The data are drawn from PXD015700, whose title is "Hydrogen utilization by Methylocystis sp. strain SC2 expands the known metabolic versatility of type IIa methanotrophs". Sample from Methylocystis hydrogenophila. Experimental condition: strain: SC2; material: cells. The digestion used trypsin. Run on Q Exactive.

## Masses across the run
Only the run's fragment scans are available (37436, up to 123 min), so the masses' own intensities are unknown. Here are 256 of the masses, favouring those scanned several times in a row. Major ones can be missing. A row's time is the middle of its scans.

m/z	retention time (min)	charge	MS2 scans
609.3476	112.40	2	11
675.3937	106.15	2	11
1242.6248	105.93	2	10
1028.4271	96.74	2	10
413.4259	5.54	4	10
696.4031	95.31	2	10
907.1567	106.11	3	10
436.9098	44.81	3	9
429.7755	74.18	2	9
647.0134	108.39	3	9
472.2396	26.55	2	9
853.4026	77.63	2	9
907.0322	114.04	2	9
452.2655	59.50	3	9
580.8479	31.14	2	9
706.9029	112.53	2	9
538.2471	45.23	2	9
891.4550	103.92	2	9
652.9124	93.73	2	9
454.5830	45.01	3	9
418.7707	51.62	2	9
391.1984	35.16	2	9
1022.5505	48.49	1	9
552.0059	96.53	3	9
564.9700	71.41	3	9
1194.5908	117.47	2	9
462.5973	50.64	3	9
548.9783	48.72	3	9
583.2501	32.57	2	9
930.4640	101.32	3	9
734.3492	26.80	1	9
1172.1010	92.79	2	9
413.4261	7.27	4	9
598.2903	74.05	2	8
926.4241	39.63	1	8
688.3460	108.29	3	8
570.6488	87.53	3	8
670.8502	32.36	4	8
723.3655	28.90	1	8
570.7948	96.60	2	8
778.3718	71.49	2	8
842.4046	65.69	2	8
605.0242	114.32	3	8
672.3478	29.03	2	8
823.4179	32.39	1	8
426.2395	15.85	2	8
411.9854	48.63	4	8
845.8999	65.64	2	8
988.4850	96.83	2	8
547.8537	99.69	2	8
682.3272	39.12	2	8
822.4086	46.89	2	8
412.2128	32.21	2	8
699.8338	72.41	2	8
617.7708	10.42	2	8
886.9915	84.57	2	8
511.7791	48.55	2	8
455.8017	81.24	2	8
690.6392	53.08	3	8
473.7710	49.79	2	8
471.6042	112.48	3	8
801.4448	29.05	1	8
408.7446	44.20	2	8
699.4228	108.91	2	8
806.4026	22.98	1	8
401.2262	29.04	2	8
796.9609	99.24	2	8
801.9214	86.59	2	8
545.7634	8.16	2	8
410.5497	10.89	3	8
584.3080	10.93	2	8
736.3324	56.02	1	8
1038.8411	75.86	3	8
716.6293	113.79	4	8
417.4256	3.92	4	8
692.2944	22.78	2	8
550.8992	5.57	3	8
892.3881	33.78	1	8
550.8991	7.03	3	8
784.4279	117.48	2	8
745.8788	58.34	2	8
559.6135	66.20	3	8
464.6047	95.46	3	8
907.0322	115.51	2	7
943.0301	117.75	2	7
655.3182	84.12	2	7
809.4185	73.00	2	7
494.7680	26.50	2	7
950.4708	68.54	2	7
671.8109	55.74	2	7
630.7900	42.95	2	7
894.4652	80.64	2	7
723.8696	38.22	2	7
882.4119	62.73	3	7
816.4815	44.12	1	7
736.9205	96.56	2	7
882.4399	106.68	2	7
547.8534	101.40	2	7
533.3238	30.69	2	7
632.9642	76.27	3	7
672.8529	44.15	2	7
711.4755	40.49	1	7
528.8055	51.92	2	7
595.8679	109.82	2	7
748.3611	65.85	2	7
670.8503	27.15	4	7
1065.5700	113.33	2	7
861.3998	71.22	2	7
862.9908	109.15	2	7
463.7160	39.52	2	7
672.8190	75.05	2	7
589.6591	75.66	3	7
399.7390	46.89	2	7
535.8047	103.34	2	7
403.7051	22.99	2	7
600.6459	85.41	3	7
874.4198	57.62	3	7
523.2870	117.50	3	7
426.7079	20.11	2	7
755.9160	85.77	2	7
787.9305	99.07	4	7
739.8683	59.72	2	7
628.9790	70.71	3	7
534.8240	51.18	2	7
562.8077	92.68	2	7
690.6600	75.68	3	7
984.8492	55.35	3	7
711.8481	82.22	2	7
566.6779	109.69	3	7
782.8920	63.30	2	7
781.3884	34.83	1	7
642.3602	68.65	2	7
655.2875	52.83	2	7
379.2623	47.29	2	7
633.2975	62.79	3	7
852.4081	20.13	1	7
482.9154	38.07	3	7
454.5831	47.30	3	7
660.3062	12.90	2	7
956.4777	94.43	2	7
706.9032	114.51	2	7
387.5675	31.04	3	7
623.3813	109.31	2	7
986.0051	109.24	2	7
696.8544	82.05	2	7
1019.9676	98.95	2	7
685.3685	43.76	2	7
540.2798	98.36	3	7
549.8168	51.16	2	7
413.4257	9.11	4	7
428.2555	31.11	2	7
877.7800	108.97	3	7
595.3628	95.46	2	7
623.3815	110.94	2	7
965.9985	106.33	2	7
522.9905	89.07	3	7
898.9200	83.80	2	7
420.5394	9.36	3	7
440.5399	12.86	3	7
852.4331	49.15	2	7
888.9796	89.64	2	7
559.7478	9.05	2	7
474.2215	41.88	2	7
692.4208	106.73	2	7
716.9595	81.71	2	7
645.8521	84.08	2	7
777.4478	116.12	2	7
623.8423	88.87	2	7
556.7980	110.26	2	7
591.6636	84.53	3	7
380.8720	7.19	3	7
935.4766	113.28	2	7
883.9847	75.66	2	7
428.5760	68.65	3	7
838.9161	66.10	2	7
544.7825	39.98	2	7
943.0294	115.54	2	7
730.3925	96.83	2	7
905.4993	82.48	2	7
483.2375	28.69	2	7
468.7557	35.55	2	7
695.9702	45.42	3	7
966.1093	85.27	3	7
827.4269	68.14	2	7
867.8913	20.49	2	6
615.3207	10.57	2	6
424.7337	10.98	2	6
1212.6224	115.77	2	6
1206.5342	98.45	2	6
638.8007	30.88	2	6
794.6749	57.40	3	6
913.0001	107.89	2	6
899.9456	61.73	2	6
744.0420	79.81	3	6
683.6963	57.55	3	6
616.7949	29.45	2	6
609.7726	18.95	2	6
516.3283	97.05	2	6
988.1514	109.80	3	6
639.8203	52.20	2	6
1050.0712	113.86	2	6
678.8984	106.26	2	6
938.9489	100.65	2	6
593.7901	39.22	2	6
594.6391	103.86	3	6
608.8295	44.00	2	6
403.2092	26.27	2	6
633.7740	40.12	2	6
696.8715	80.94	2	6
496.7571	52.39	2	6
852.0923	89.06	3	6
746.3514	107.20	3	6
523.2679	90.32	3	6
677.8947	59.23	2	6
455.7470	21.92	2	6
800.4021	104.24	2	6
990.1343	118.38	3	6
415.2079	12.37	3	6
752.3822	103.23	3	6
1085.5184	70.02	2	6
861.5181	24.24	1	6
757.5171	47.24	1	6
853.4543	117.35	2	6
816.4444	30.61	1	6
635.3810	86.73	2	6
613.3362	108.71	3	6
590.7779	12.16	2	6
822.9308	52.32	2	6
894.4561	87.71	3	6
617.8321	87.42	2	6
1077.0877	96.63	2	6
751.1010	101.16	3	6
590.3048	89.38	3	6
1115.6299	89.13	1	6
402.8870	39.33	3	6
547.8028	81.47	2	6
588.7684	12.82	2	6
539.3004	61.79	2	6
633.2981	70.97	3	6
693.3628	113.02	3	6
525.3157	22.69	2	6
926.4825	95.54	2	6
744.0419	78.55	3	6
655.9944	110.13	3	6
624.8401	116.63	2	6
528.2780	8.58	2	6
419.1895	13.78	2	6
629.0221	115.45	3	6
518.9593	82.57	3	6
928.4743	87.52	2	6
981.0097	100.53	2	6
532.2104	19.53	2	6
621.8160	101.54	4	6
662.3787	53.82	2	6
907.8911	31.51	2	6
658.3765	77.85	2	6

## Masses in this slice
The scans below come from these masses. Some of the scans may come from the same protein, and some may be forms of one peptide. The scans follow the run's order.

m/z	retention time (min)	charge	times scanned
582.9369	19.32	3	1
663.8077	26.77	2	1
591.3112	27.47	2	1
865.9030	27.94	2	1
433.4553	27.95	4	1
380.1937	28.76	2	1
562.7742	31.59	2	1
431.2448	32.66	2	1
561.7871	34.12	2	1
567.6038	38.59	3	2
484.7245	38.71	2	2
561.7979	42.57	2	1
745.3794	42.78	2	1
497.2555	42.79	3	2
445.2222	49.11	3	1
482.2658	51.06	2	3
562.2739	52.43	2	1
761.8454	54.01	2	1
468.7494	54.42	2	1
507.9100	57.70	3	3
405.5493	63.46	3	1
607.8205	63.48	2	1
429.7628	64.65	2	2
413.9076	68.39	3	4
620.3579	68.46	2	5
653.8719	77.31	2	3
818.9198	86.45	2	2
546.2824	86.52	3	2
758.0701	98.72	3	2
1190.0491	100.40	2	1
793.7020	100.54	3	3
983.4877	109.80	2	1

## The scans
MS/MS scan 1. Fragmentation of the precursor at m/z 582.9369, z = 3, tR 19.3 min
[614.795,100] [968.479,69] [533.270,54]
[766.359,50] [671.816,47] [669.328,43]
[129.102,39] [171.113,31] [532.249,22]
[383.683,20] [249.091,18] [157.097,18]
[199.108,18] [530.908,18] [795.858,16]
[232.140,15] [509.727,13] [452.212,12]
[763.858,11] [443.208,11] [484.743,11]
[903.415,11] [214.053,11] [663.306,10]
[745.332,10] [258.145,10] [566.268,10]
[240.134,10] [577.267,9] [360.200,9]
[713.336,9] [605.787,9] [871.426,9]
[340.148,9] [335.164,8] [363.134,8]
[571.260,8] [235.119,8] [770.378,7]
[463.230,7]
Putative IDs:
1. GVTM[Oxidation]NPIDHPHGGGEGR (secure)
Fragment ions: 129.102 [a2], 157.097 [b2], 232.140 [y2], 235.119 [internal-HP], 240.134 [b3-H2O], 249.091 [internal-TM[Oxidation]], 258.145 [b3], 363.134 [internal-TM[Oxidation]N], 383.683 [y8++], 443.208 [y9-H2O++], 452.212 [y9++], 463.230 [internal-PIDH], 509.727 [y10++], 530.908 [y15+++], 532.249 [y6], 566.268 [y11++], 577.267 [precursor-NH3+++], 605.787 [y12-H2O++], 614.795 [y12++], 663.306 [y13-NH3++], 671.816 [y13++], 713.336 [y14-CH4SO++], 745.332 [y14++], 763.858 [y15-CH4SO++], 766.359 [y8], 795.858 [y15++], 903.415 [y9]

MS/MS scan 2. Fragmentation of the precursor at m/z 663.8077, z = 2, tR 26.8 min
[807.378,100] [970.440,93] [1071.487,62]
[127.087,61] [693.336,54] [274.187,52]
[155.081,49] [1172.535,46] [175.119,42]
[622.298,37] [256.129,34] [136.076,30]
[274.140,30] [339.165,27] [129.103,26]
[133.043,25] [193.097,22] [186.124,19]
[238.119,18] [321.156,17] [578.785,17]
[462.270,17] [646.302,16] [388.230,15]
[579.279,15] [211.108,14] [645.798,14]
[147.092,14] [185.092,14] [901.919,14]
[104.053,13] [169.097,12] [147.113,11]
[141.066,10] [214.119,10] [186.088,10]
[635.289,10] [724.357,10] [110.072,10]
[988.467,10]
Putative IDs:
1. GPTTYNAC[Carbamidomethyl]STVR (secure)
Fragment ions: 127.087 [a2], 133.043 [Imm-C(cam)], 136.076 [Imm-Y], 155.081 [b2], 175.119 [y1], 186.088 [internal-NA], 238.119 [b3-H2O], 256.129 [b3], 274.187 [y2], 339.165 [b4-H2O], 462.270 [y4], 622.298 [y5], 693.336 [y6], 807.378 [y7], 970.440 [y8], 1071.487 [y9], 1172.535 [y10]

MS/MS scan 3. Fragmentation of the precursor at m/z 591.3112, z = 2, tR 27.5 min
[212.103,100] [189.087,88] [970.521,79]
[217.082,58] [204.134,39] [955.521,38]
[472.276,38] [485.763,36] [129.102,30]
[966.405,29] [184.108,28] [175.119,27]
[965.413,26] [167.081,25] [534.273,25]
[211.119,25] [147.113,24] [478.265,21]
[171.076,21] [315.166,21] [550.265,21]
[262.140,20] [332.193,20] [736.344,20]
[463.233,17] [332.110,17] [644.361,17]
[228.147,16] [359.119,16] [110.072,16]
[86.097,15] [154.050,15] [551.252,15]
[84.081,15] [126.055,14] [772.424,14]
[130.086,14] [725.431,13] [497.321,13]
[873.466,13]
Putative IDs:
1. PNPTQATPIDK (secure)
Fragment ions: 84.081 [Imm-K-NH3], 86.097 [Imm-L/I], 129.102 [y1-H2O], 130.086 [y1-NH3], 147.113 [y1], 184.108 [a2], 212.103 [b2], 262.140 [y2], 472.276 [y4], 485.763 [y9++], 534.273 [y10-NH3++], 644.361 [y6], 772.424 [y7], 873.466 [y8], 970.521 [y9]

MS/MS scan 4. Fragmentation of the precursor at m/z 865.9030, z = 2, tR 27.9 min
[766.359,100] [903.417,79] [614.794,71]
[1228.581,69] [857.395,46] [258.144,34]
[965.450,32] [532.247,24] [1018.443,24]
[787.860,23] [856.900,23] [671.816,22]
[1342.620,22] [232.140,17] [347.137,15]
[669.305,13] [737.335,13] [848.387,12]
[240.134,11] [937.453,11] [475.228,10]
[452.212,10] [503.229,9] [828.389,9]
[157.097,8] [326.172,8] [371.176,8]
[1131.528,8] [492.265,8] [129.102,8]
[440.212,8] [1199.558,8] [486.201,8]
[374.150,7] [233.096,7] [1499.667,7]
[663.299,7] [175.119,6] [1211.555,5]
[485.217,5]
Relative to scan 1, this peptide measures about 16.00 Da lighter. Recurring here: that scan's b3, y2, y6, y8, y9, y9++, y12++ and y13++. Moved by the same mass, divided by the ion's charge: scan 1's y14++ to 737.335, y15++ to 787.860.
Putative IDs:
1. GVTMNPIDHPHGGGEGR (secure)
Fragment ions: 129.102 [a2], 157.097 [b2], 175.119 [y1], 232.140 [y2], 233.096 [internal-TM], 240.134 [b3-H2O], 258.144 [b3], 326.172 [internal-PID], 347.137 [internal-TMN], 371.176 [b4-H2O], 440.212 [internal-NPID], 452.212 [y9++], 475.228 [y5], 485.217 [b5-H2O], 486.201 [b5-NH3], 503.229 [b5], 532.247 [y6], 614.794 [y12++], 663.299 [y13-NH3++], 669.305 [y7], 671.816 [y13++], 737.335 [y14++], 766.359 [y8], 787.860 [y15++], 828.389 [b8], 856.900 [precursor-H2O++], 857.395 [precursor-NH3++], 903.417 [y9], 937.453 [a9], 965.450 [b9], 1018.443 [y10], 1131.528 [y11], 1199.558 [b11], 1211.555 [y12-NH3], 1228.581 [y12], 1342.620 [y13], 1499.667 [b15]

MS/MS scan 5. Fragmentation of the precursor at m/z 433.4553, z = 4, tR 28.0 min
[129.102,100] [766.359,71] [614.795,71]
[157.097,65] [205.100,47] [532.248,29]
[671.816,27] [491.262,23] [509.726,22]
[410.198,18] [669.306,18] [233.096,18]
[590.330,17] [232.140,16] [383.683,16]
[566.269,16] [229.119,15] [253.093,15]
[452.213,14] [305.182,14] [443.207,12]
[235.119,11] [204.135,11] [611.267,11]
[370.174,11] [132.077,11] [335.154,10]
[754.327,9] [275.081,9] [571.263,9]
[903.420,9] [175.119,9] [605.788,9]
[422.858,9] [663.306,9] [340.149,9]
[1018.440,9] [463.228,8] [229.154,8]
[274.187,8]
The same neutral mass as scan 4, in a different charge state and at about the same time. Shared peaks include scan 4's y6, y7, y8, y9, y9++, y10, y12++ and y13++.
Putative IDs:
1. GVTMNPIDHPHGGGEGR (secure)
Fragment ions: 129.102 [a2], 157.097 [b2], 175.119 [y1], 205.100 [internal-TM-CO], 229.119 [internal-ID], 232.140 [y2], 233.096 [internal-TM], 235.119 [internal-HP], 253.093 [internal-DH], 335.154 [y7++], 383.683 [y8++], 410.198 [y12+++], 443.207 [y9-H2O++], 452.213 [y9++], 463.228 [internal-PIDH], 509.726 [y10++], 532.248 [y6], 566.269 [y11++], 605.788 [y12-H2O++], 614.795 [y12++], 663.306 [y13-NH3++], 669.306 [y7], 671.816 [y13++], 766.359 [y8], 903.420 [y9], 1018.440 [y10]

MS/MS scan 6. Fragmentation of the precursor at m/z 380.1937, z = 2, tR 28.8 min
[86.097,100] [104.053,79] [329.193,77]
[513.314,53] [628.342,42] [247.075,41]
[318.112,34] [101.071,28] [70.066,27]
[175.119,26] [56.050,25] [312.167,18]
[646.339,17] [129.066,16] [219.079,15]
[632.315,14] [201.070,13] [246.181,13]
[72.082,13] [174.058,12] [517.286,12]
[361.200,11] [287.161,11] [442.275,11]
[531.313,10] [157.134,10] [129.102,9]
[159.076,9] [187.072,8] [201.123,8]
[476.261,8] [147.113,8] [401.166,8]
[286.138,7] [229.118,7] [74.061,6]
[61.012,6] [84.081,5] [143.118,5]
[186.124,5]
Putative IDs:
1. MDAIPGR (secure)
Fragment ions: 70.066 [Imm-P], 86.097 [Imm-L/I], 104.053 [Imm-M], 159.076 [internal-DA-CO], 175.119 [y1], 187.072 [internal-DA], 219.079 [a2], 247.075 [b2], 312.167 [y3-NH3], 318.112 [b3], 329.193 [y3], 442.275 [y4], 513.314 [y5], 628.342 [y6]

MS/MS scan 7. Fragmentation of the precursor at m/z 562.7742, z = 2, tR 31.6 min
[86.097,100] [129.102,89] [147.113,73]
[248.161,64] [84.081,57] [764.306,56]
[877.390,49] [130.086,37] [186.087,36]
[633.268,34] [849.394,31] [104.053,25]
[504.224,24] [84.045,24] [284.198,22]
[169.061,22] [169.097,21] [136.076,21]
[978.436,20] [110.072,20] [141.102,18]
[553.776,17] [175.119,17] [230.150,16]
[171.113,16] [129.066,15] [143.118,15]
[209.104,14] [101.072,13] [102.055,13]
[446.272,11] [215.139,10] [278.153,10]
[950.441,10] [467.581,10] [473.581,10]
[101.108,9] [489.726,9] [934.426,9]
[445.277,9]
Putative IDs:
1. RTMDEMLTK (secure)
Fragment ions: 84.045 [Imm-E-H2O], 84.081 [Imm-K-NH3], 86.097 [Imm-L/I], 101.108 [Imm-K], 102.055 [Imm-E], 104.053 [Imm-M], 129.102 [y1-H2O], 130.086 [y1-NH3], 147.113 [y1], 215.139 [internal-LT], 230.150 [y2-H2O], 248.161 [y2], 489.726 [b8++], 504.224 [b4], 553.776 [precursor-H2O++], 633.268 [b5], 764.306 [b6], 849.394 [a7], 877.390 [b7], 950.441 [y8-H2O], 978.436 [b8]

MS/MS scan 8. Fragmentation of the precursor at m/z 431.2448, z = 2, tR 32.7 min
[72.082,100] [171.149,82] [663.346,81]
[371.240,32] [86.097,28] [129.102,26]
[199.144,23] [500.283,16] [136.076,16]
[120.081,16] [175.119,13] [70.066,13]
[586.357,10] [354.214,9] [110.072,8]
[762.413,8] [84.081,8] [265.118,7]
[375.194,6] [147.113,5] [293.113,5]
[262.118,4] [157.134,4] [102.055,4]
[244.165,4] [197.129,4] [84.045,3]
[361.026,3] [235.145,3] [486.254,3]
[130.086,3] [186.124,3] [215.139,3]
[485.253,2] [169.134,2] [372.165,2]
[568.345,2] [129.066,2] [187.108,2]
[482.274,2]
Putative IDs:
1. VVYEPVR (secure)
Fragment ions: 70.066 [Imm-P], 72.082 [Imm-V], 84.045 [Imm-E-H2O], 102.055 [Imm-E], 136.076 [Imm-Y], 169.134 [internal-PV-CO], 171.149 [a2], 175.119 [y1], 197.129 [internal-PV], 199.144 [b2], 265.118 [internal-YE-CO], 293.113 [internal-YE], 354.214 [y3-NH3], 371.240 [y3], 482.274 [y4-H2O], 500.283 [y4], 663.346 [y5], 762.413 [y6]

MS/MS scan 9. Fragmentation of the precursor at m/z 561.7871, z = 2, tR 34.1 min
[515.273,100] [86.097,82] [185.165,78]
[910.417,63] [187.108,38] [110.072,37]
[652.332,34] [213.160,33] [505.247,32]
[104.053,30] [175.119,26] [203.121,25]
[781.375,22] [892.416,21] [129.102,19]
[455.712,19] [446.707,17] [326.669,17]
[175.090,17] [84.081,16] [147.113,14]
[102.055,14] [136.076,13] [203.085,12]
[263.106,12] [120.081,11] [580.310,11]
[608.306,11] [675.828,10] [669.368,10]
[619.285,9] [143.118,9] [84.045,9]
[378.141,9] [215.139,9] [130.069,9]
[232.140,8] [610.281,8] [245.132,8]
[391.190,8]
Putative IDs:
1. LVEEHPWGR (secure)
Fragment ions: 84.045 [Imm-E-H2O], 86.097 [Imm-L/I], 102.055 [Imm-E], 110.072 [Imm-H], 175.119 [y1], 185.165 [a2], 213.160 [b2], 232.140 [y2], 326.669 [y5++], 391.190 [y6++], 446.707 [y7-H2O++], 455.712 [y7++], 505.247 [y8++], 515.273 [y4], 580.310 [a5], 608.306 [b5], 652.332 [y5], 781.375 [y6], 910.417 [y7]

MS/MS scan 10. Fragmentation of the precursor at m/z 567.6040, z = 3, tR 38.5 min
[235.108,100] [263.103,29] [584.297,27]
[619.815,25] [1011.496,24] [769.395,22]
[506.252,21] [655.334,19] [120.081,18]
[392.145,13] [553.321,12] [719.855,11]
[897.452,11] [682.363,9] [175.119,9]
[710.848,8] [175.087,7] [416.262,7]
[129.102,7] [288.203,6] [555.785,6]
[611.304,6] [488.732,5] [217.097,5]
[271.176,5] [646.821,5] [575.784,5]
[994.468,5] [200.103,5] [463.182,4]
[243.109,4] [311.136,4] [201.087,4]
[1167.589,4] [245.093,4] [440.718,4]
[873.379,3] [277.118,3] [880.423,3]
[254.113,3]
Putative IDs:
1. DFEAAGVNQSEHQIR (secure)
Fragment ions: 120.081 [Imm-F], 175.119 [y1], 200.103 [internal-AAG], 201.087 [internal-EA], 235.108 [a2], 243.109 [internal-NQ], 245.093 [b2-H2O], 263.103 [b2], 271.176 [y2-NH3], 277.118 [internal-FE], 288.203 [y2], 392.145 [b3], 416.262 [y3], 440.718 [y7-NH3++], 463.182 [b4], 506.252 [y8++], 553.321 [y4], 555.785 [y9++], 575.784 [y10-NH3++], 584.297 [y10++], 611.304 [y11-NH3++], 619.815 [y11++], 646.821 [y12-NH3++], 655.334 [y12++], 682.363 [y5], 710.848 [y13-H2O++], 719.855 [y13++], 769.395 [y6], 880.423 [y7-NH3], 897.452 [y7], 994.468 [y8-NH3], 1011.496 [y8], 1167.589 [y10]

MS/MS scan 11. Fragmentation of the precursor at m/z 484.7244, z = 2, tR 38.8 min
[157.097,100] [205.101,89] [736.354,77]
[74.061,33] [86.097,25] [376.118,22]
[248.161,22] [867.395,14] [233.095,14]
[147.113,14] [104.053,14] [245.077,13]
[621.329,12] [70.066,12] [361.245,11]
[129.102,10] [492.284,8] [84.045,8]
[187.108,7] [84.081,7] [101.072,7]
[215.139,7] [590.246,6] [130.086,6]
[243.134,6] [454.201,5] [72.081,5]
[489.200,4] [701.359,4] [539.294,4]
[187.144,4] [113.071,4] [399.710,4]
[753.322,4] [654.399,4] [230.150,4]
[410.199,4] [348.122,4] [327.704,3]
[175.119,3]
Relative to scan 7, the neutral mass is about 156.10 Da lighter. Shared peaks include scan 7's y1 and y2. Moved by the same mass: that scan's b4 to 348.122 (b3 here).
Putative IDs:
1. TMDEMLTK (secure)
Fragment ions: 74.061 [a1], 84.045 [Imm-E-H2O], 84.081 [Imm-K-NH3], 86.097 [Imm-L/I], 104.053 [Imm-M], 129.102 [y1-H2O], 130.086 [y1-NH3], 147.113 [y1], 187.144 [internal-LT-CO], 205.101 [a2], 215.139 [internal-LT], 230.150 [y2-H2O], 233.095 [b2], 245.077 [internal-DE], 248.161 [y2], 348.122 [b3], 361.245 [y3], 376.118 [internal-MDE], 489.200 [internal-DEML], 492.284 [y4], 621.329 [y5], 736.354 [y6], 867.395 [y7]

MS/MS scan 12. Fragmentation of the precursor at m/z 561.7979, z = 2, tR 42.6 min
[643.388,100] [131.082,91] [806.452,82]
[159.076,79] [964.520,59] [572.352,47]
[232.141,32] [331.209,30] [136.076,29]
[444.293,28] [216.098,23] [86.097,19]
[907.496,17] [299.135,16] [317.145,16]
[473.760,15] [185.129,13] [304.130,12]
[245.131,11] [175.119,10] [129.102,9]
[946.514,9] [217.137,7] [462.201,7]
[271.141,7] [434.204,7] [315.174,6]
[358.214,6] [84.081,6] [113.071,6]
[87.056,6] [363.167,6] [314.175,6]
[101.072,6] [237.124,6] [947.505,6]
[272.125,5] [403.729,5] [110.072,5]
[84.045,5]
Putative IDs:
1. SAGTYAQIVGR (secure)
Fragment ions: 84.045 [Imm-Q-NH3], 86.097 [Imm-L/I], 101.072 [Imm-Q], 131.082 [a2], 136.076 [Imm-Y], 159.076 [b2], 175.119 [y1], 216.098 [b3], 232.141 [y2], 299.135 [b4-H2O], 317.145 [b4], 331.209 [y3], 363.167 [internal-YAQ], 403.729 [y7++], 444.293 [y4], 462.201 [b5-H2O], 473.760 [y9-H2O++], 572.352 [y5], 643.388 [y6], 806.452 [y7], 907.496 [y8], 946.514 [y9-H2O], 964.520 [y9]

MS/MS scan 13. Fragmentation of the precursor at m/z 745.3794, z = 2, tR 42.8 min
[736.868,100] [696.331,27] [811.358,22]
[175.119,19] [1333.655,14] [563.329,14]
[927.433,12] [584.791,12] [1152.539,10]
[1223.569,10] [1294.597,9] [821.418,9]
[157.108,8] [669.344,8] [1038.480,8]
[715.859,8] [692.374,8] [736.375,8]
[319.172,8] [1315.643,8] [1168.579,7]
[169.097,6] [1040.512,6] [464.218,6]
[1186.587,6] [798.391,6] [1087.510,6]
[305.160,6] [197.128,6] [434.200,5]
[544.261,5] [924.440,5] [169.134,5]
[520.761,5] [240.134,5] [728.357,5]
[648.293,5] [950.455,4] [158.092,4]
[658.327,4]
Putative IDs:
1. RFVHEEELQFR (secure)
Fragment ions: 157.108 [y1-H2O], 158.092 [y1-NH3], 175.119 [y1], 305.160 [y2-NH3], 464.218 [b7++], 520.761 [b8++], 544.261 [y8++], 563.329 [y4], 584.791 [b9++], 658.327 [b10++], 669.344 [b5], 692.374 [y5], 736.375 [precursor-H2O++], 736.868 [precursor-NH3++], 798.391 [b6], 821.418 [y6], 927.433 [b7], 950.455 [y7], 1040.512 [b8], 1087.510 [y8], 1168.579 [b9], 1186.587 [y9], 1315.643 [b10], 1333.655 [y10]
Another precursor seems to contribute: VPAANNIYVDDSGR (2+, m/z 745.86): 197.128 [b2], 319.172 [y3], 434.200 [y4], 648.293 [y6], 811.358 [y7], 924.440 [y8], 1038.480 [y9], 1223.569 [y11], 1294.597 [y12]

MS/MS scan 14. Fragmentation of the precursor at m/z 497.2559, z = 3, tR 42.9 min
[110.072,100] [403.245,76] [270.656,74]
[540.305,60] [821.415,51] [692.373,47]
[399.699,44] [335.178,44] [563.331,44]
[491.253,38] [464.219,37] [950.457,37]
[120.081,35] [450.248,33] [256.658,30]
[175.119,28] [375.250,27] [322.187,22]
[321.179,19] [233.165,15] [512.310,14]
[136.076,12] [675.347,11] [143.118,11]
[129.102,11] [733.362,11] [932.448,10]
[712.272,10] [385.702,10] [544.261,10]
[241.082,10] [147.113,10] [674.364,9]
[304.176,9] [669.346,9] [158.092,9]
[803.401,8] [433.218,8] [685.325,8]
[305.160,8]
The same neutral mass as scan 13, at another charge and at about the same time. Recurring here: that scan's b5, b7++, y1, y4, y5, y6, y7 and y8++.
Putative IDs:
1. RFVHEEELQFR (secure)
Fragment ions: 110.072 [Imm-H], 120.081 [Imm-F], 158.092 [y1-NH3], 175.119 [y1], 270.656 [b4++], 304.176 [b2], 305.160 [y2-NH3], 322.187 [y2], 335.178 [b5++], 375.250 [a3], 399.699 [b6++], 403.245 [b3], 433.218 [y3-NH3], 450.248 [y3], 464.219 [b7++], 491.253 [precursor-H2O+++], 512.310 [a4], 540.305 [b4], 544.261 [y8++], 563.331 [y4], 669.346 [b5], 674.364 [y5-H2O], 675.347 [y5-NH3], 692.373 [y5], 803.401 [y6-H2O], 821.415 [y6], 932.448 [y7-H2O], 950.457 [y7]

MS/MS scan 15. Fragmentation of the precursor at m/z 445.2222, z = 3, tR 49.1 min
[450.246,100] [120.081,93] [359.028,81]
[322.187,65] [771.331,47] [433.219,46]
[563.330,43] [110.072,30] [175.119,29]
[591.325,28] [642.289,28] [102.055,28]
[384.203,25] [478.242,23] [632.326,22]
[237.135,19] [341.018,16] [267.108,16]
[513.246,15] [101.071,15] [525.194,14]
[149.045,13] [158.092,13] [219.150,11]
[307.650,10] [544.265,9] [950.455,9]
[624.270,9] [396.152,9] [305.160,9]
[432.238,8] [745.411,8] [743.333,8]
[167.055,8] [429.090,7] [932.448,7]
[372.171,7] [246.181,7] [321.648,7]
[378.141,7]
Compared with scan 13, the neutral mass is about 156.10 Da lighter. Shared peaks include scan 13's y1, y4, y7 and y8++. Shifted by that mass: that scan's b5 to 513.246 (b4 here), b6 to 642.289 (b5 here), b7 to 771.331 (b6 here).
Putative IDs:
1. FVHEEELQFR (secure)
Fragment ions: 101.071 [Imm-Q], 102.055 [Imm-E], 110.072 [Imm-H], 120.081 [Imm-F], 158.092 [y1-NH3], 175.119 [y1], 219.150 [a2], 237.135 [internal-VH], 267.108 [internal-HE], 305.160 [y2-NH3], 321.648 [b5++], 322.187 [y2], 378.141 [internal-HEE-H2O], 384.203 [b3], 396.152 [internal-HEE], 432.238 [y3-H2O], 433.219 [y3-NH3], 450.246 [y3], 513.246 [b4], 525.194 [internal-HEEE], 544.265 [y8++], 563.330 [y4], 642.289 [b5], 743.333 [a6], 771.331 [b6], 932.448 [y7-H2O], 950.455 [y7]
Another precursor seems to contribute: RYSALIDDGVVK (3+, m/z 445.91): 246.181 [y2], 478.242 [b4], 591.325 [b5], 632.326 [y6], 745.411 [y7]

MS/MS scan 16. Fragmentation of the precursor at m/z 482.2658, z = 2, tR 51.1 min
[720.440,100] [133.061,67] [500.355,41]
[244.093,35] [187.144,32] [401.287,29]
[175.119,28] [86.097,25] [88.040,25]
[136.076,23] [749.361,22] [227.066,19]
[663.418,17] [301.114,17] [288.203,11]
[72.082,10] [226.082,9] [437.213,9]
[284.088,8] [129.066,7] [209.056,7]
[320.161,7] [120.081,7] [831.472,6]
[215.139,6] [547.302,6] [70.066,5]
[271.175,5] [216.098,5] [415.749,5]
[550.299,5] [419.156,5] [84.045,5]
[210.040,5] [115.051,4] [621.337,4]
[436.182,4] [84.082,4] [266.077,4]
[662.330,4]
Putative IDs:
1. DQGYVILR (uncertain)
2. DQGYVIIR (uncertain)
Fragment ions, taking the likeliest candidate: 72.082 [Imm-V], 84.045 [Imm-Q-NH3], 86.097 [Imm-L/I], 88.040 [a1], 136.076 [Imm-Y], 175.119 [y1], 216.098 [a2], 226.082 [b2-H2O], 227.066 [b2-NH3], 244.093 [b2], 271.175 [y2-NH3], 284.088 [b3-NH3], 288.203 [y2], 301.114 [b3], 320.161 [internal-GYV], 401.287 [y3], 500.355 [y4], 663.418 [y5], 720.440 [y6], 831.472 [y7-NH3]

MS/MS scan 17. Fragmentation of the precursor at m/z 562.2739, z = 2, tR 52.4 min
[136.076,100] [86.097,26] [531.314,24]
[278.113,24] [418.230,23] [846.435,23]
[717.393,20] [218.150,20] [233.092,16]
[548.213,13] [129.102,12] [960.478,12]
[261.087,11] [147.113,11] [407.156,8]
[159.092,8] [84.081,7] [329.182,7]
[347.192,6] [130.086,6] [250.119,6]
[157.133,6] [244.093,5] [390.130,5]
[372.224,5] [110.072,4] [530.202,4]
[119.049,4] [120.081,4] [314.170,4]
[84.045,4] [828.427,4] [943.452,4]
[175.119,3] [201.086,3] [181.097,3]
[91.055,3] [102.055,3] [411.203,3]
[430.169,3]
Putative IDs:
1. YNEWLAQ[Deamidated]AK (secure)
Fragment ions: 84.045 [Imm-E-H2O], 84.081 [Imm-K-NH3], 86.097 [Imm-L/I], 102.055 [Imm-E], 129.102 [y1-H2O], 130.086 [y1-NH3], 136.076 [Imm-Y], 147.113 [y1], 159.092 [Imm-W], 201.086 [internal-AQ[Deamidated]], 218.150 [y2], 244.093 [internal-NE], 250.119 [a2], 261.087 [b2-NH3], 278.113 [b2], 314.170 [internal-LAQ[Deamidated]], 329.182 [y3-H2O], 347.192 [y3], 390.130 [b3-NH3], 407.156 [b3], 418.230 [y4], 430.169 [internal-NEW], 531.314 [y5], 717.393 [y6], 828.427 [y7-H2O], 846.435 [y7], 943.452 [y8-NH3], 960.478 [y8]

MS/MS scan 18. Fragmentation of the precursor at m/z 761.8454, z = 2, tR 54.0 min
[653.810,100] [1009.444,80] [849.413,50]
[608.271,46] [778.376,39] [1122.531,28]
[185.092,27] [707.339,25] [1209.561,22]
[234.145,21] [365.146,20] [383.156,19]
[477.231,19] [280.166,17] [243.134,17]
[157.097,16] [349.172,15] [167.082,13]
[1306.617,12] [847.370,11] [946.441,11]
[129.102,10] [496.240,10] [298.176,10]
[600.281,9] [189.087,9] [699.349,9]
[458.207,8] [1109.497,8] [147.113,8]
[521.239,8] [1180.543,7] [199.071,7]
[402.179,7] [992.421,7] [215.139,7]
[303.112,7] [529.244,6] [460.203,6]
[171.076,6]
Putative IDs:
1. ESPSLC[Carbamidomethyl]AAVMQN[Deamidated]SK (secure)
Fragment ions: 129.102 [y1-H2O], 147.113 [y1], 157.097 [internal-SP-CO], 167.082 [internal-SP-H2O], 185.092 [internal-SP], 189.087 [a2], 199.071 [b2-H2O], 234.145 [y2], 280.166 [internal-PSL-H2O], 298.176 [internal-PSL], 303.112 [internal-C[Carbamidomethyl]AA], 349.172 [y3], 383.156 [b4-H2O], 402.179 [internal-C[Carbamidomethyl]AAV], 458.207 [internal-PSLC[Carbamidomethyl]], 460.203 [y4-NH3], 477.231 [y4], 496.240 [b5-H2O], 529.244 [internal-PSLC[Carbamidomethyl]A], 600.281 [internal-PSLC[Carbamidomethyl]AA], 608.271 [y5], 653.810 [y12++], 707.339 [y6], 778.376 [y7], 849.413 [y8], 992.421 [y9-NH3], 1009.444 [y9], 1122.531 [y10], 1209.561 [y11], 1306.617 [y12]

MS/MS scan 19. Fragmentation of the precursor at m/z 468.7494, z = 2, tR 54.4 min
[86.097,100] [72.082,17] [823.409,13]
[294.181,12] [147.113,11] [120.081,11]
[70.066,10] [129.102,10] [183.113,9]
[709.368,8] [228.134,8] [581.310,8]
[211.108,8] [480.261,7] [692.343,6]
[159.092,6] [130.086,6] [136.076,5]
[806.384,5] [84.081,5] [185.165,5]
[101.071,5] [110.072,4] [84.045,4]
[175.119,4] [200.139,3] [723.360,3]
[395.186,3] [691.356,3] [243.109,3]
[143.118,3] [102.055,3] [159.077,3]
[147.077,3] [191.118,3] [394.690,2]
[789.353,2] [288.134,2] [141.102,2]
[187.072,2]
Putative IDs:
1. LNQTWFK (secure)
Fragment ions: 84.045 [Imm-Q-NH3], 84.081 [Imm-K-NH3], 86.097 [Imm-L/I], 101.071 [Imm-Q], 120.081 [Imm-F], 129.102 [y1-H2O], 130.086 [y1-NH3], 147.113 [y1], 159.092 [Imm-W], 200.139 [a2], 211.108 [b2-NH3], 228.134 [b2], 243.109 [internal-NQ], 288.134 [internal-TW], 294.181 [y2], 480.261 [y3], 581.310 [y4], 691.356 [y5-H2O], 692.343 [y5-NH3], 709.368 [y5], 806.384 [y6-NH3], 823.409 [y6]

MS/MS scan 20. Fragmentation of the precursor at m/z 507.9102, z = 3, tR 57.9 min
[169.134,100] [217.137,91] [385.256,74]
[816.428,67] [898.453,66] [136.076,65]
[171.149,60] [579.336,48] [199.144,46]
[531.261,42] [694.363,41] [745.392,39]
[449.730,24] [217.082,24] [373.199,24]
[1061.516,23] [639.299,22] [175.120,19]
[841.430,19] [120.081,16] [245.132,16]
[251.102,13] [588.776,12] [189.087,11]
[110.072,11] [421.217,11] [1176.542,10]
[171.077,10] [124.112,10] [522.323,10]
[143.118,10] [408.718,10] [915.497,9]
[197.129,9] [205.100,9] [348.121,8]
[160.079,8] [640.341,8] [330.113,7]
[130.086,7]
Putative IDs:
1. IMTDYGFDGHPLR (secure)
Fragment ions: 110.072 [Imm-H], 120.081 [Imm-F], 136.076 [Imm-Y], 175.120 [y1], 189.087 [internal-TD-CO], 217.082 [internal-TD], 217.137 [a2], 245.132 [b2], 330.113 [internal-MTD-H2O], 348.121 [internal-MTD], 385.256 [y3], 421.217 [y7++], 449.730 [y8++], 531.261 [y9++], 579.336 [y5], 588.776 [y10++], 639.299 [y11++], 694.363 [y6], 841.430 [y7], 898.453 [y8], 1061.516 [y9], 1176.542 [y10]

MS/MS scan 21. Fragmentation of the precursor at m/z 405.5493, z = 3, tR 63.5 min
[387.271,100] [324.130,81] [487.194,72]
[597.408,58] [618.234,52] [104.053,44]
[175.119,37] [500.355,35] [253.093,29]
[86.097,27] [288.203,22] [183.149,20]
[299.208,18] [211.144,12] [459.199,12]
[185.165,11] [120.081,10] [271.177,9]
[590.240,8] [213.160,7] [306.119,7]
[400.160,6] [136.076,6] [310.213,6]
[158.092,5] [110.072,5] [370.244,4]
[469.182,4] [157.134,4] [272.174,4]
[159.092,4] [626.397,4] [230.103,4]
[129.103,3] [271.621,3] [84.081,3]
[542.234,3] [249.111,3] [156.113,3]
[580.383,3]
Putative IDs:
1. DHAYMPIVIR (secure)
Fragment ions: 86.097 [Imm-L/I], 104.053 [Imm-M], 110.072 [Imm-H], 136.076 [Imm-Y], 158.092 [y1-NH3], 175.119 [y1], 183.149 [internal-PI-CO], 185.165 [internal-IV-CO], 211.144 [internal-PI], 213.160 [internal-IV], 253.093 [b2], 271.177 [y2-NH3], 288.203 [y2], 299.208 [y5++], 306.119 [b3-H2O], 310.213 [internal-PIV], 324.130 [b3], 370.244 [y3-NH3], 387.271 [y3], 459.199 [a4], 469.182 [b4-H2O], 487.194 [b4], 500.355 [y4], 580.383 [y5-NH3], 590.240 [a5], 597.408 [y5], 618.234 [b5]

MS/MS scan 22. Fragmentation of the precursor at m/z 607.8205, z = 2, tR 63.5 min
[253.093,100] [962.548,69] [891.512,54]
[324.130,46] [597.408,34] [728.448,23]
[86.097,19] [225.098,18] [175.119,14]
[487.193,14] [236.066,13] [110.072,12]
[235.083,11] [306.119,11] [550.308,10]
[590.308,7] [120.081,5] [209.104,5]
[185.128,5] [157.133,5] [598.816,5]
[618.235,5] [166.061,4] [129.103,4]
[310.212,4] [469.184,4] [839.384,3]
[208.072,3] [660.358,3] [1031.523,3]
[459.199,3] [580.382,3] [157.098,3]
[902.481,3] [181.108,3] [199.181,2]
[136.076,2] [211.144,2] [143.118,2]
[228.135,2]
The same neutral mass as scan 21, at another charge and at about the same time. Shared peaks include that scan's b2, b3, b4, b5, y1 and y5.
Putative IDs:
1. DHAYMPIVIR (secure)
Fragment ions: 86.097 [Imm-L/I], 110.072 [Imm-H], 136.076 [Imm-Y], 175.119 [y1], 181.108 [internal-HA-CO], 209.104 [internal-HA], 211.144 [internal-PI], 225.098 [a2], 235.083 [b2-H2O], 253.093 [b2], 306.119 [b3-H2O], 310.212 [internal-PIV], 324.130 [b3], 459.199 [a4], 469.184 [b4-H2O], 487.193 [b4], 550.308 [y9++], 580.382 [y5-NH3], 597.408 [y5], 598.816 [precursor-H2O++], 618.235 [b5], 728.448 [y6], 891.512 [y7], 962.548 [y8]

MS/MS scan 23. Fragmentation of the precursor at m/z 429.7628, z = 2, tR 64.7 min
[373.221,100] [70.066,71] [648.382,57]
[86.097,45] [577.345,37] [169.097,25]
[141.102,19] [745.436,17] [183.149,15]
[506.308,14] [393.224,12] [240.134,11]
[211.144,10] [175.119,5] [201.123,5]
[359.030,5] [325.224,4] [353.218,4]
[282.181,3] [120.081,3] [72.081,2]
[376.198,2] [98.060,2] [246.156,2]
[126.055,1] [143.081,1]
Putative IDs:
1. LPAALFAR (secure)
Fragment ions: 70.066 [Imm-P], 86.097 [Imm-L/I], 120.081 [Imm-F], 141.102 [internal-PA-CO], 143.081 [internal-AA], 169.097 [internal-PA], 175.119 [y1], 183.149 [a2], 211.144 [b2], 240.134 [internal-PAA], 246.156 [y2], 282.181 [b3], 325.224 [a4], 353.218 [b4], 373.221 [y7++], 376.198 [y3-NH3], 393.224 [y3], 506.308 [y4], 577.345 [y5], 648.382 [y6], 745.436 [y7]

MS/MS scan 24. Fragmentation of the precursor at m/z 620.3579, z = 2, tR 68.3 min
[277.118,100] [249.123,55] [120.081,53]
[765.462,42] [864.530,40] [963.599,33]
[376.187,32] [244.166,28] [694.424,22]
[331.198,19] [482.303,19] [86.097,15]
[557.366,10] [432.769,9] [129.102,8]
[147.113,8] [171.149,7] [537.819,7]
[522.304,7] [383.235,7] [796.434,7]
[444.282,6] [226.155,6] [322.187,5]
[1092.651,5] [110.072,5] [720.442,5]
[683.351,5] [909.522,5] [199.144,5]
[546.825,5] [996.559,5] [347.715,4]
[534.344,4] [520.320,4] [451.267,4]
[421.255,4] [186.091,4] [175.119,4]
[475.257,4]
Putative IDs:
1. FEVVAHLLSPK (secure)
Fragment ions: 86.097 [Imm-L/I], 110.072 [Imm-H], 120.081 [Imm-F], 129.102 [y1-H2O], 147.113 [y1], 171.149 [internal-VV-CO], 199.144 [internal-VV], 226.155 [y2-H2O], 244.166 [y2], 249.123 [a2], 277.118 [b2], 322.187 [internal-AHL], 331.198 [y3], 347.715 [y6++], 376.187 [b3], 383.235 [y7++], 421.255 [internal-VAHL], 432.769 [y8++], 444.282 [y4], 451.267 [internal-HLLS], 475.257 [b4], 482.303 [y9++], 537.819 [y10-H2O++], 546.825 [y10++], 557.366 [y5], 683.351 [b6], 694.424 [y6], 765.462 [y7], 796.434 [b7], 864.530 [y8], 909.522 [b8], 963.599 [y9], 996.559 [b9], 1092.651 [y10]

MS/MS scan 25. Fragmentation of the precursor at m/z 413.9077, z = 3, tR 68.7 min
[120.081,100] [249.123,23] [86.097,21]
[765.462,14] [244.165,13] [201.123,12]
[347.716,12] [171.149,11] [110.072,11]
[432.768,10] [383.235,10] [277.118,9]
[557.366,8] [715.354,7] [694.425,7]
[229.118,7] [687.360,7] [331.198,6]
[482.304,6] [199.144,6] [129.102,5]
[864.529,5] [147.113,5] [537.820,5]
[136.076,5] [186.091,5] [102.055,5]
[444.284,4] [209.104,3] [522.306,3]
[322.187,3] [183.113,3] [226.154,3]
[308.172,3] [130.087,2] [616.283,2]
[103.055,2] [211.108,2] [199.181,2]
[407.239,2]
The same neutral mass as scan 24, at another charge and at about the same time. Shared peaks include that scan's y5, y6, y6++, y7, y7++, y8, y8++ and y9++.
Putative IDs:
1. FEVVAHLLSPK (secure)
Fragment ions: 86.097 [Imm-L/I], 102.055 [Imm-E], 110.072 [Imm-H], 120.081 [Imm-F], 129.102 [y1-H2O], 130.087 [y1-NH3], 147.113 [y1], 171.149 [internal-VV-CO], 183.113 [internal-LS-H2O], 199.144 [internal-VV], 201.123 [internal-LS], 209.104 [internal-AH], 211.108 [internal-EV-H2O], 226.154 [y2-H2O], 229.118 [internal-EV], 244.165 [y2], 249.123 [a2], 277.118 [b2], 308.172 [internal-VAH], 322.187 [internal-AHL], 331.198 [y3], 347.716 [y6++], 383.235 [y7++], 407.239 [internal-VVAH], 432.768 [y8++], 444.284 [y4], 482.304 [y9++], 537.820 [y10-H2O++], 557.366 [y5], 694.425 [y6], 765.462 [y7], 864.529 [y8]

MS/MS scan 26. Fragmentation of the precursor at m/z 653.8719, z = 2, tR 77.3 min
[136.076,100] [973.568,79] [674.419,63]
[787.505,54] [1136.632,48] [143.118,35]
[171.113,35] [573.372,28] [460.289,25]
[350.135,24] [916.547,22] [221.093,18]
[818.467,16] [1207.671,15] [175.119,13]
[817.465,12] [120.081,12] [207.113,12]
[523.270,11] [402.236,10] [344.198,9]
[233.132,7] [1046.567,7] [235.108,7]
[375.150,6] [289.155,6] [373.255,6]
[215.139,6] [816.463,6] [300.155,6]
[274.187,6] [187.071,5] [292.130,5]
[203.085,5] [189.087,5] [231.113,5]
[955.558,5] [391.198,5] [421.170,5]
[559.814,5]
Putative IDs: unassigned

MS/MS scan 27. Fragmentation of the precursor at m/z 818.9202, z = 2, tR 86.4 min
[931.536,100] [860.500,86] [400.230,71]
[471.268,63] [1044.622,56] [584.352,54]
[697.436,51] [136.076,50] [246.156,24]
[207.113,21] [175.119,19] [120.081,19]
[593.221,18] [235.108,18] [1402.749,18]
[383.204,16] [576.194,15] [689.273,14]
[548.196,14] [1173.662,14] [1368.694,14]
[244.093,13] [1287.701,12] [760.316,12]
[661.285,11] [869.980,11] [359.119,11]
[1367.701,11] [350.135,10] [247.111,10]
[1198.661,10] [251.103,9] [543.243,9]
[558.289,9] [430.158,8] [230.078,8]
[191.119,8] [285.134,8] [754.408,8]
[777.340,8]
Putative IDs:
1. YADNELAYILAPQR (secure)
Fragment ions: 136.076 [Imm-Y], 175.119 [y1], 207.113 [a2], 230.078 [internal-DN], 235.108 [b2], 244.093 [internal-NE], 350.135 [b3], 359.119 [internal-DNE], 383.204 [y3-NH3], 400.230 [y3], 430.158 [internal-ADNE], 471.268 [y4], 576.194 [b5-NH3], 584.352 [y5], 593.221 [b5], 689.273 [b6-NH3], 697.436 [y6], 760.316 [b7-NH3], 777.340 [b7], 860.500 [y7], 931.536 [y8], 1044.622 [y9], 1173.662 [y10], 1287.701 [y11]

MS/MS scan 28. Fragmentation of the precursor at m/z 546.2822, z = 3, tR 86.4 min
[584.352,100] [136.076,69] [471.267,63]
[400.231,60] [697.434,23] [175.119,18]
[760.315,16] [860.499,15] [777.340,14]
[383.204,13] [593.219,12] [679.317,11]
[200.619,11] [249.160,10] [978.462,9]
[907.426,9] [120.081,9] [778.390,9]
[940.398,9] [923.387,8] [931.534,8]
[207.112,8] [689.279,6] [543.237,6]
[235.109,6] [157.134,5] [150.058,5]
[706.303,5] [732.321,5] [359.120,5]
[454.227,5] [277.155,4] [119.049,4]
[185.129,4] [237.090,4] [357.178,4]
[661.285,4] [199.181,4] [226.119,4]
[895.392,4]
Same neutral mass as scan 27, at another charge and at about the same time. Recurring here: that scan's b7, y1, y3, y4, y5, y6, y7 and y8.
Putative IDs:
1. YADNELAYILAPQR (secure)
Fragment ions: 136.076 [Imm-Y], 157.134 [internal-LA-CO], 175.119 [y1], 185.129 [internal-LA], 200.619 [y3++], 207.112 [a2], 226.119 [internal-PQ], 235.109 [b2], 249.160 [internal-YI-CO], 277.155 [internal-YI], 357.178 [internal-NEL], 359.120 [internal-DNE], 383.204 [y3-NH3], 400.231 [y3], 471.267 [y4], 584.352 [y5], 593.219 [b5], 689.279 [b6-NH3], 697.434 [y6], 706.303 [b6], 760.315 [b7-NH3], 777.340 [b7], 860.499 [y7], 931.534 [y8], 940.398 [b8]

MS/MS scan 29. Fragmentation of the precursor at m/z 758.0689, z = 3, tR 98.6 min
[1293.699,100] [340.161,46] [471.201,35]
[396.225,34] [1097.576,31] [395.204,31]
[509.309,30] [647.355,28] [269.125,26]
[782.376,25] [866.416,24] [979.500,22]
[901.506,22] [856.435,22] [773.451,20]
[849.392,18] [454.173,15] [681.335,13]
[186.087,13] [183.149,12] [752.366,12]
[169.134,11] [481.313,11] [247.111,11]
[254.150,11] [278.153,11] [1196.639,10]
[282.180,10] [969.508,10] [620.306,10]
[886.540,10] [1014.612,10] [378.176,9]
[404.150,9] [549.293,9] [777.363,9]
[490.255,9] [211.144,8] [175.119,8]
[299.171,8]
Putative IDs:
1. PGNAMPIANIPVGAIVHNVEMK (secure)
Fragment ions: 183.149 [internal-PI-CO], 186.087 [internal-NA], 211.144 [internal-PI], 254.150 [internal-PVG], 269.125 [b3], 278.153 [y2], 282.180 [internal-PIA], 299.171 [internal-IAN], 340.161 [b4], 396.225 [internal-PIAN], 454.173 [b5-NH3], 471.201 [b5], 509.309 [internal-PIANI], 549.293 [y10++], 620.306 [y5], 647.355 [y12++], 681.335 [b7], 752.366 [b8], 849.392 [b9-NH3], 856.435 [y7], 866.416 [b9], 901.506 [y17++], 969.508 [y8], 979.500 [b10], 1097.576 [y10], 1196.639 [y11], 1293.699 [y12]

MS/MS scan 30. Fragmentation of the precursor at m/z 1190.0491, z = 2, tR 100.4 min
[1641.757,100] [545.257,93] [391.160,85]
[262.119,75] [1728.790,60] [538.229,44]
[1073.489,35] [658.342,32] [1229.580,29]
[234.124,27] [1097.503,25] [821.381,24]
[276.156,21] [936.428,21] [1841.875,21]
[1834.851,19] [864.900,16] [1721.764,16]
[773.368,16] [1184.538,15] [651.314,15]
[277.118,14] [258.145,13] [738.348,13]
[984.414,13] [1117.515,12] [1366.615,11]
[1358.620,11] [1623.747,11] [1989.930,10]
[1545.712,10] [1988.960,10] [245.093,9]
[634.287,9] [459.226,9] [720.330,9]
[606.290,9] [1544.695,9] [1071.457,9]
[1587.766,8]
Putative IDs:
1. NFEFLSPWEGVHYDLPGDEK (secure)
Fragment ions: 234.124 [a2], 245.093 [b2-NH3], 258.145 [y2-H2O], 262.119 [b2], 276.156 [y2], 277.118 [internal-FE], 391.160 [b3], 538.229 [b4], 545.257 [y5], 606.290 [y11-H2O++], 634.287 [b5-NH3], 651.314 [b5], 658.342 [y6], 720.330 [b6-H2O], 738.348 [b6], 773.368 [y7], 821.381 [y14++], 864.900 [y15++], 936.428 [y8], 1073.489 [y9], 1229.580 [y11], 1358.620 [y12], 1544.695 [y13], 1623.747 [y14-H2O], 1641.757 [y14], 1721.764 [b14], 1728.790 [y15], 1834.851 [b15], 1841.875 [y16], 1988.960 [y17]

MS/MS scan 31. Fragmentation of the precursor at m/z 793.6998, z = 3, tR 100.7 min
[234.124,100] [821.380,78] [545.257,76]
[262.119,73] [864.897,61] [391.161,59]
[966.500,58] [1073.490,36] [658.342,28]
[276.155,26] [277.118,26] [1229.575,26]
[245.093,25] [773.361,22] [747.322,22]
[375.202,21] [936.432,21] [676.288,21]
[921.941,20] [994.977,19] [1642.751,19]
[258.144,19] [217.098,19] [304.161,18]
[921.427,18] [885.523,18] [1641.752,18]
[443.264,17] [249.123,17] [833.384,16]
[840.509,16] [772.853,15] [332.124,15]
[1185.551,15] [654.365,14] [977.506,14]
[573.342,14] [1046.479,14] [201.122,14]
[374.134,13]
The same neutral mass as scan 30, at another charge and at about the same time. The peaks in common include scan 30's y6, y7, y8, y9, y11, y14, y14++ and y15++.
Putative IDs:
1. NFEFLSPWEGVHYDLPGDEK (secure)
Fragment ions: 201.122 [internal-LS], 234.124 [a2], 245.093 [b2-NH3], 249.123 [internal-FE-CO], 258.144 [y2-H2O], 262.119 [b2], 276.155 [y2], 277.118 [internal-FE], 374.134 [b3-NH3], 391.161 [b3], 545.257 [y5], 658.342 [y6], 772.853 [y13++], 773.361 [y7], 821.380 [y14++], 864.897 [y15++], 936.432 [y8], 1073.490 [y9], 1229.575 [y11], 1641.752 [y14], 1642.751 [y14 iso1]

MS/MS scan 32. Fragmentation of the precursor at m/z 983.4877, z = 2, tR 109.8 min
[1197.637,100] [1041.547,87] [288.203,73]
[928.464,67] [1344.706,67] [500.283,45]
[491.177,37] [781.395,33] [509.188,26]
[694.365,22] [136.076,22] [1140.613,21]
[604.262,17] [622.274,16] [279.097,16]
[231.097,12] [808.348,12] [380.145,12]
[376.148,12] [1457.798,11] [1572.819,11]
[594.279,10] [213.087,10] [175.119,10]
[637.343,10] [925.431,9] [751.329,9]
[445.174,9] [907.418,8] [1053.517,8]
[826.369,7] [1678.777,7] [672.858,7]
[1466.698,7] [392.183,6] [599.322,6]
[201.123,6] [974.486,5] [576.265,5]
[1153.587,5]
Putative IDs:
1. ETYDLFGVIFSGHPDLR (secure)
Fragment ions: 136.076 [Imm-Y], 175.119 [y1], 213.087 [b2-H2O], 231.097 [b2], 279.097 [internal-YD], 288.203 [y2], 376.148 [b3-H2O], 380.145 [internal-TYD], 392.183 [internal-YDL], 491.177 [b4-H2O], 500.283 [y4], 509.188 [b4], 594.279 [a5], 599.322 [y11++], 604.262 [b5-H2O], 622.274 [b5], 637.343 [y5], 672.858 [y12++], 694.365 [y6], 751.329 [b6-H2O], 781.395 [y7], 808.348 [b7-H2O], 826.369 [b7], 907.418 [b8-H2O], 925.431 [b8], 928.464 [y8], 974.486 [precursor-H2O++], 1041.547 [y9], 1140.613 [y10], 1197.637 [y11], 1344.706 [y12], 1457.798 [y13], 1466.698 [b13], 1572.819 [y14], 1678.777 [b15]

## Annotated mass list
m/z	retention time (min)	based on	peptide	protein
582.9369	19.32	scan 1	GVTM[Oxidation]NPIDHPHGGGEGR	rplB
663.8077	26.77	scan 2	GPTTYNAC[Carbamidomethyl]STVR	Uptake hydrogenase small subunit (A0A3G8MA28)
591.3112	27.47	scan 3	PNPTQATPIDK	Uptake hydrogenase small subunit (A0A3G8MA28)
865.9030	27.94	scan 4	GVTMNPIDHPHGGGEGR	rplB
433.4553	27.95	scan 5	GVTMNPIDHPHGGGEGR	rplB
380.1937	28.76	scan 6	MDAIPGR	coxB
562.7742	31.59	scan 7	RTMDEMLTK	DUF1476 domain-containing protein (A0ABX6EHA4)
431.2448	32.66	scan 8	VVYEPVR	nuoC
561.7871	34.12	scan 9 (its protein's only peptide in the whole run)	LVEEHPWGR	AI-2E family transporter (A0ABX6EGP5) (rests on one peptide)
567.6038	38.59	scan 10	DFEAAGVNQSEHQIR	DUF1476 domain-containing protein (A0ABX6EHA4)
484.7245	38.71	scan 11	TMDEMLTK	DUF1476 domain-containing protein (A0ABX6EHA4)
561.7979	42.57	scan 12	SAGTYAQIVGR	rplB
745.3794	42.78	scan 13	RFVHEEELQFR	DUF1476 domain-containing protein (A0ABX6EHA4)
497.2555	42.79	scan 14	RFVHEEELQFR	DUF1476 domain-containing protein (A0ABX6EHA4)
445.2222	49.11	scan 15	FVHEEELQFR	DUF1476 domain-containing protein (A0ABX6EHA4)
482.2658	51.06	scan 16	DQGYVILR (I or L uncertain)	a variant or close relative of rplB
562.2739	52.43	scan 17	YNEWLAQ[Deamidated]AK	coxB
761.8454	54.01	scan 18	ESPSLC[Carbamidomethyl]AAVMQN[Deamidated]SK	Crp/Fnr family transcriptional regulator (A0A3G8M7H3)
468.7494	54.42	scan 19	LNQTWFK	coxB
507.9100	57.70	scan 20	IMTDYGFDGHPLR	nuoC
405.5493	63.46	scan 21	DHAYMPIVIR	coxB
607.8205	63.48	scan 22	DHAYMPIVIR	coxB
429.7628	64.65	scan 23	LPAALFAR	Crp/Fnr family transcriptional regulator (A0A3G8M7H3)
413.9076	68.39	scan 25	FEVVAHLLSPK	nuoC
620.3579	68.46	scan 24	FEVVAHLLSPK	nuoC
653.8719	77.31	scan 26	unknown	-
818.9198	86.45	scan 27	YADNELAYILAPQR	rplB
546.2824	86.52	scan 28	YADNELAYILAPQR	rplB
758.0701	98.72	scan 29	PGNAMPIANIPVGAIVHNVEMK	rplB
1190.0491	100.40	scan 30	NFEFLSPWEGVHYDLPGDEK	nuoC
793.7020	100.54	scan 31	NFEFLSPWEGVHYDLPGDEK	nuoC
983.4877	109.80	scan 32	ETYDLFGVIFSGHPDLR	nuoC

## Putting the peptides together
- Scans 1, 4, 5, 12, 16, 27, 28 and 29: 5 peptides of Large ribosomal subunit protein uL2 (rplB, A0ABX6EJS1, Methylocystis rosea) or of its close relatives.
- Scans 2 and 3: 2 peptides of Uptake hydrogenase small subunit (EHO51_17475, A0A3G8MA28, Methylocystis rosea). These scans cover residues 171-181 and 268-279 of its 360 residues.
- Scans 6, 17, 19, 21 and 22: 4 peptides of Cytochrome c oxidase subunit 2 (coxB, A0ABX6EH44, Methylocystis rosea). These scans cover residues 215-228, 246-255 and 262-270 of its 287 residues.
- Scans 7, 10, 11, 13, 14 and 15: 5 peptides of DUF1476 domain-containing protein (F7D13_04390, A0ABX6EHA4, Methylocystis rosea). These scans cover residues 14-24 and 75-98 of its 107 residues.
- Scans 8, 20, 24, 25, 30, 31 and 32: 5 peptides of NADH-quinone oxidoreductase subunit C (nuoC, A0A3G8M2V6, Methylocystis rosea). These scans cover residues 72-82, 115-131, 133-145, 165-171 and 178-197 of its 200 residues.
- Scans 18 and 23: 2 peptides of Crp/Fnr family transcriptional regulator (EHO51_14995, A0A3G8M7H3, Methylocystis rosea). These scans cover residues 147-154 and 158-171 of its 284 residues.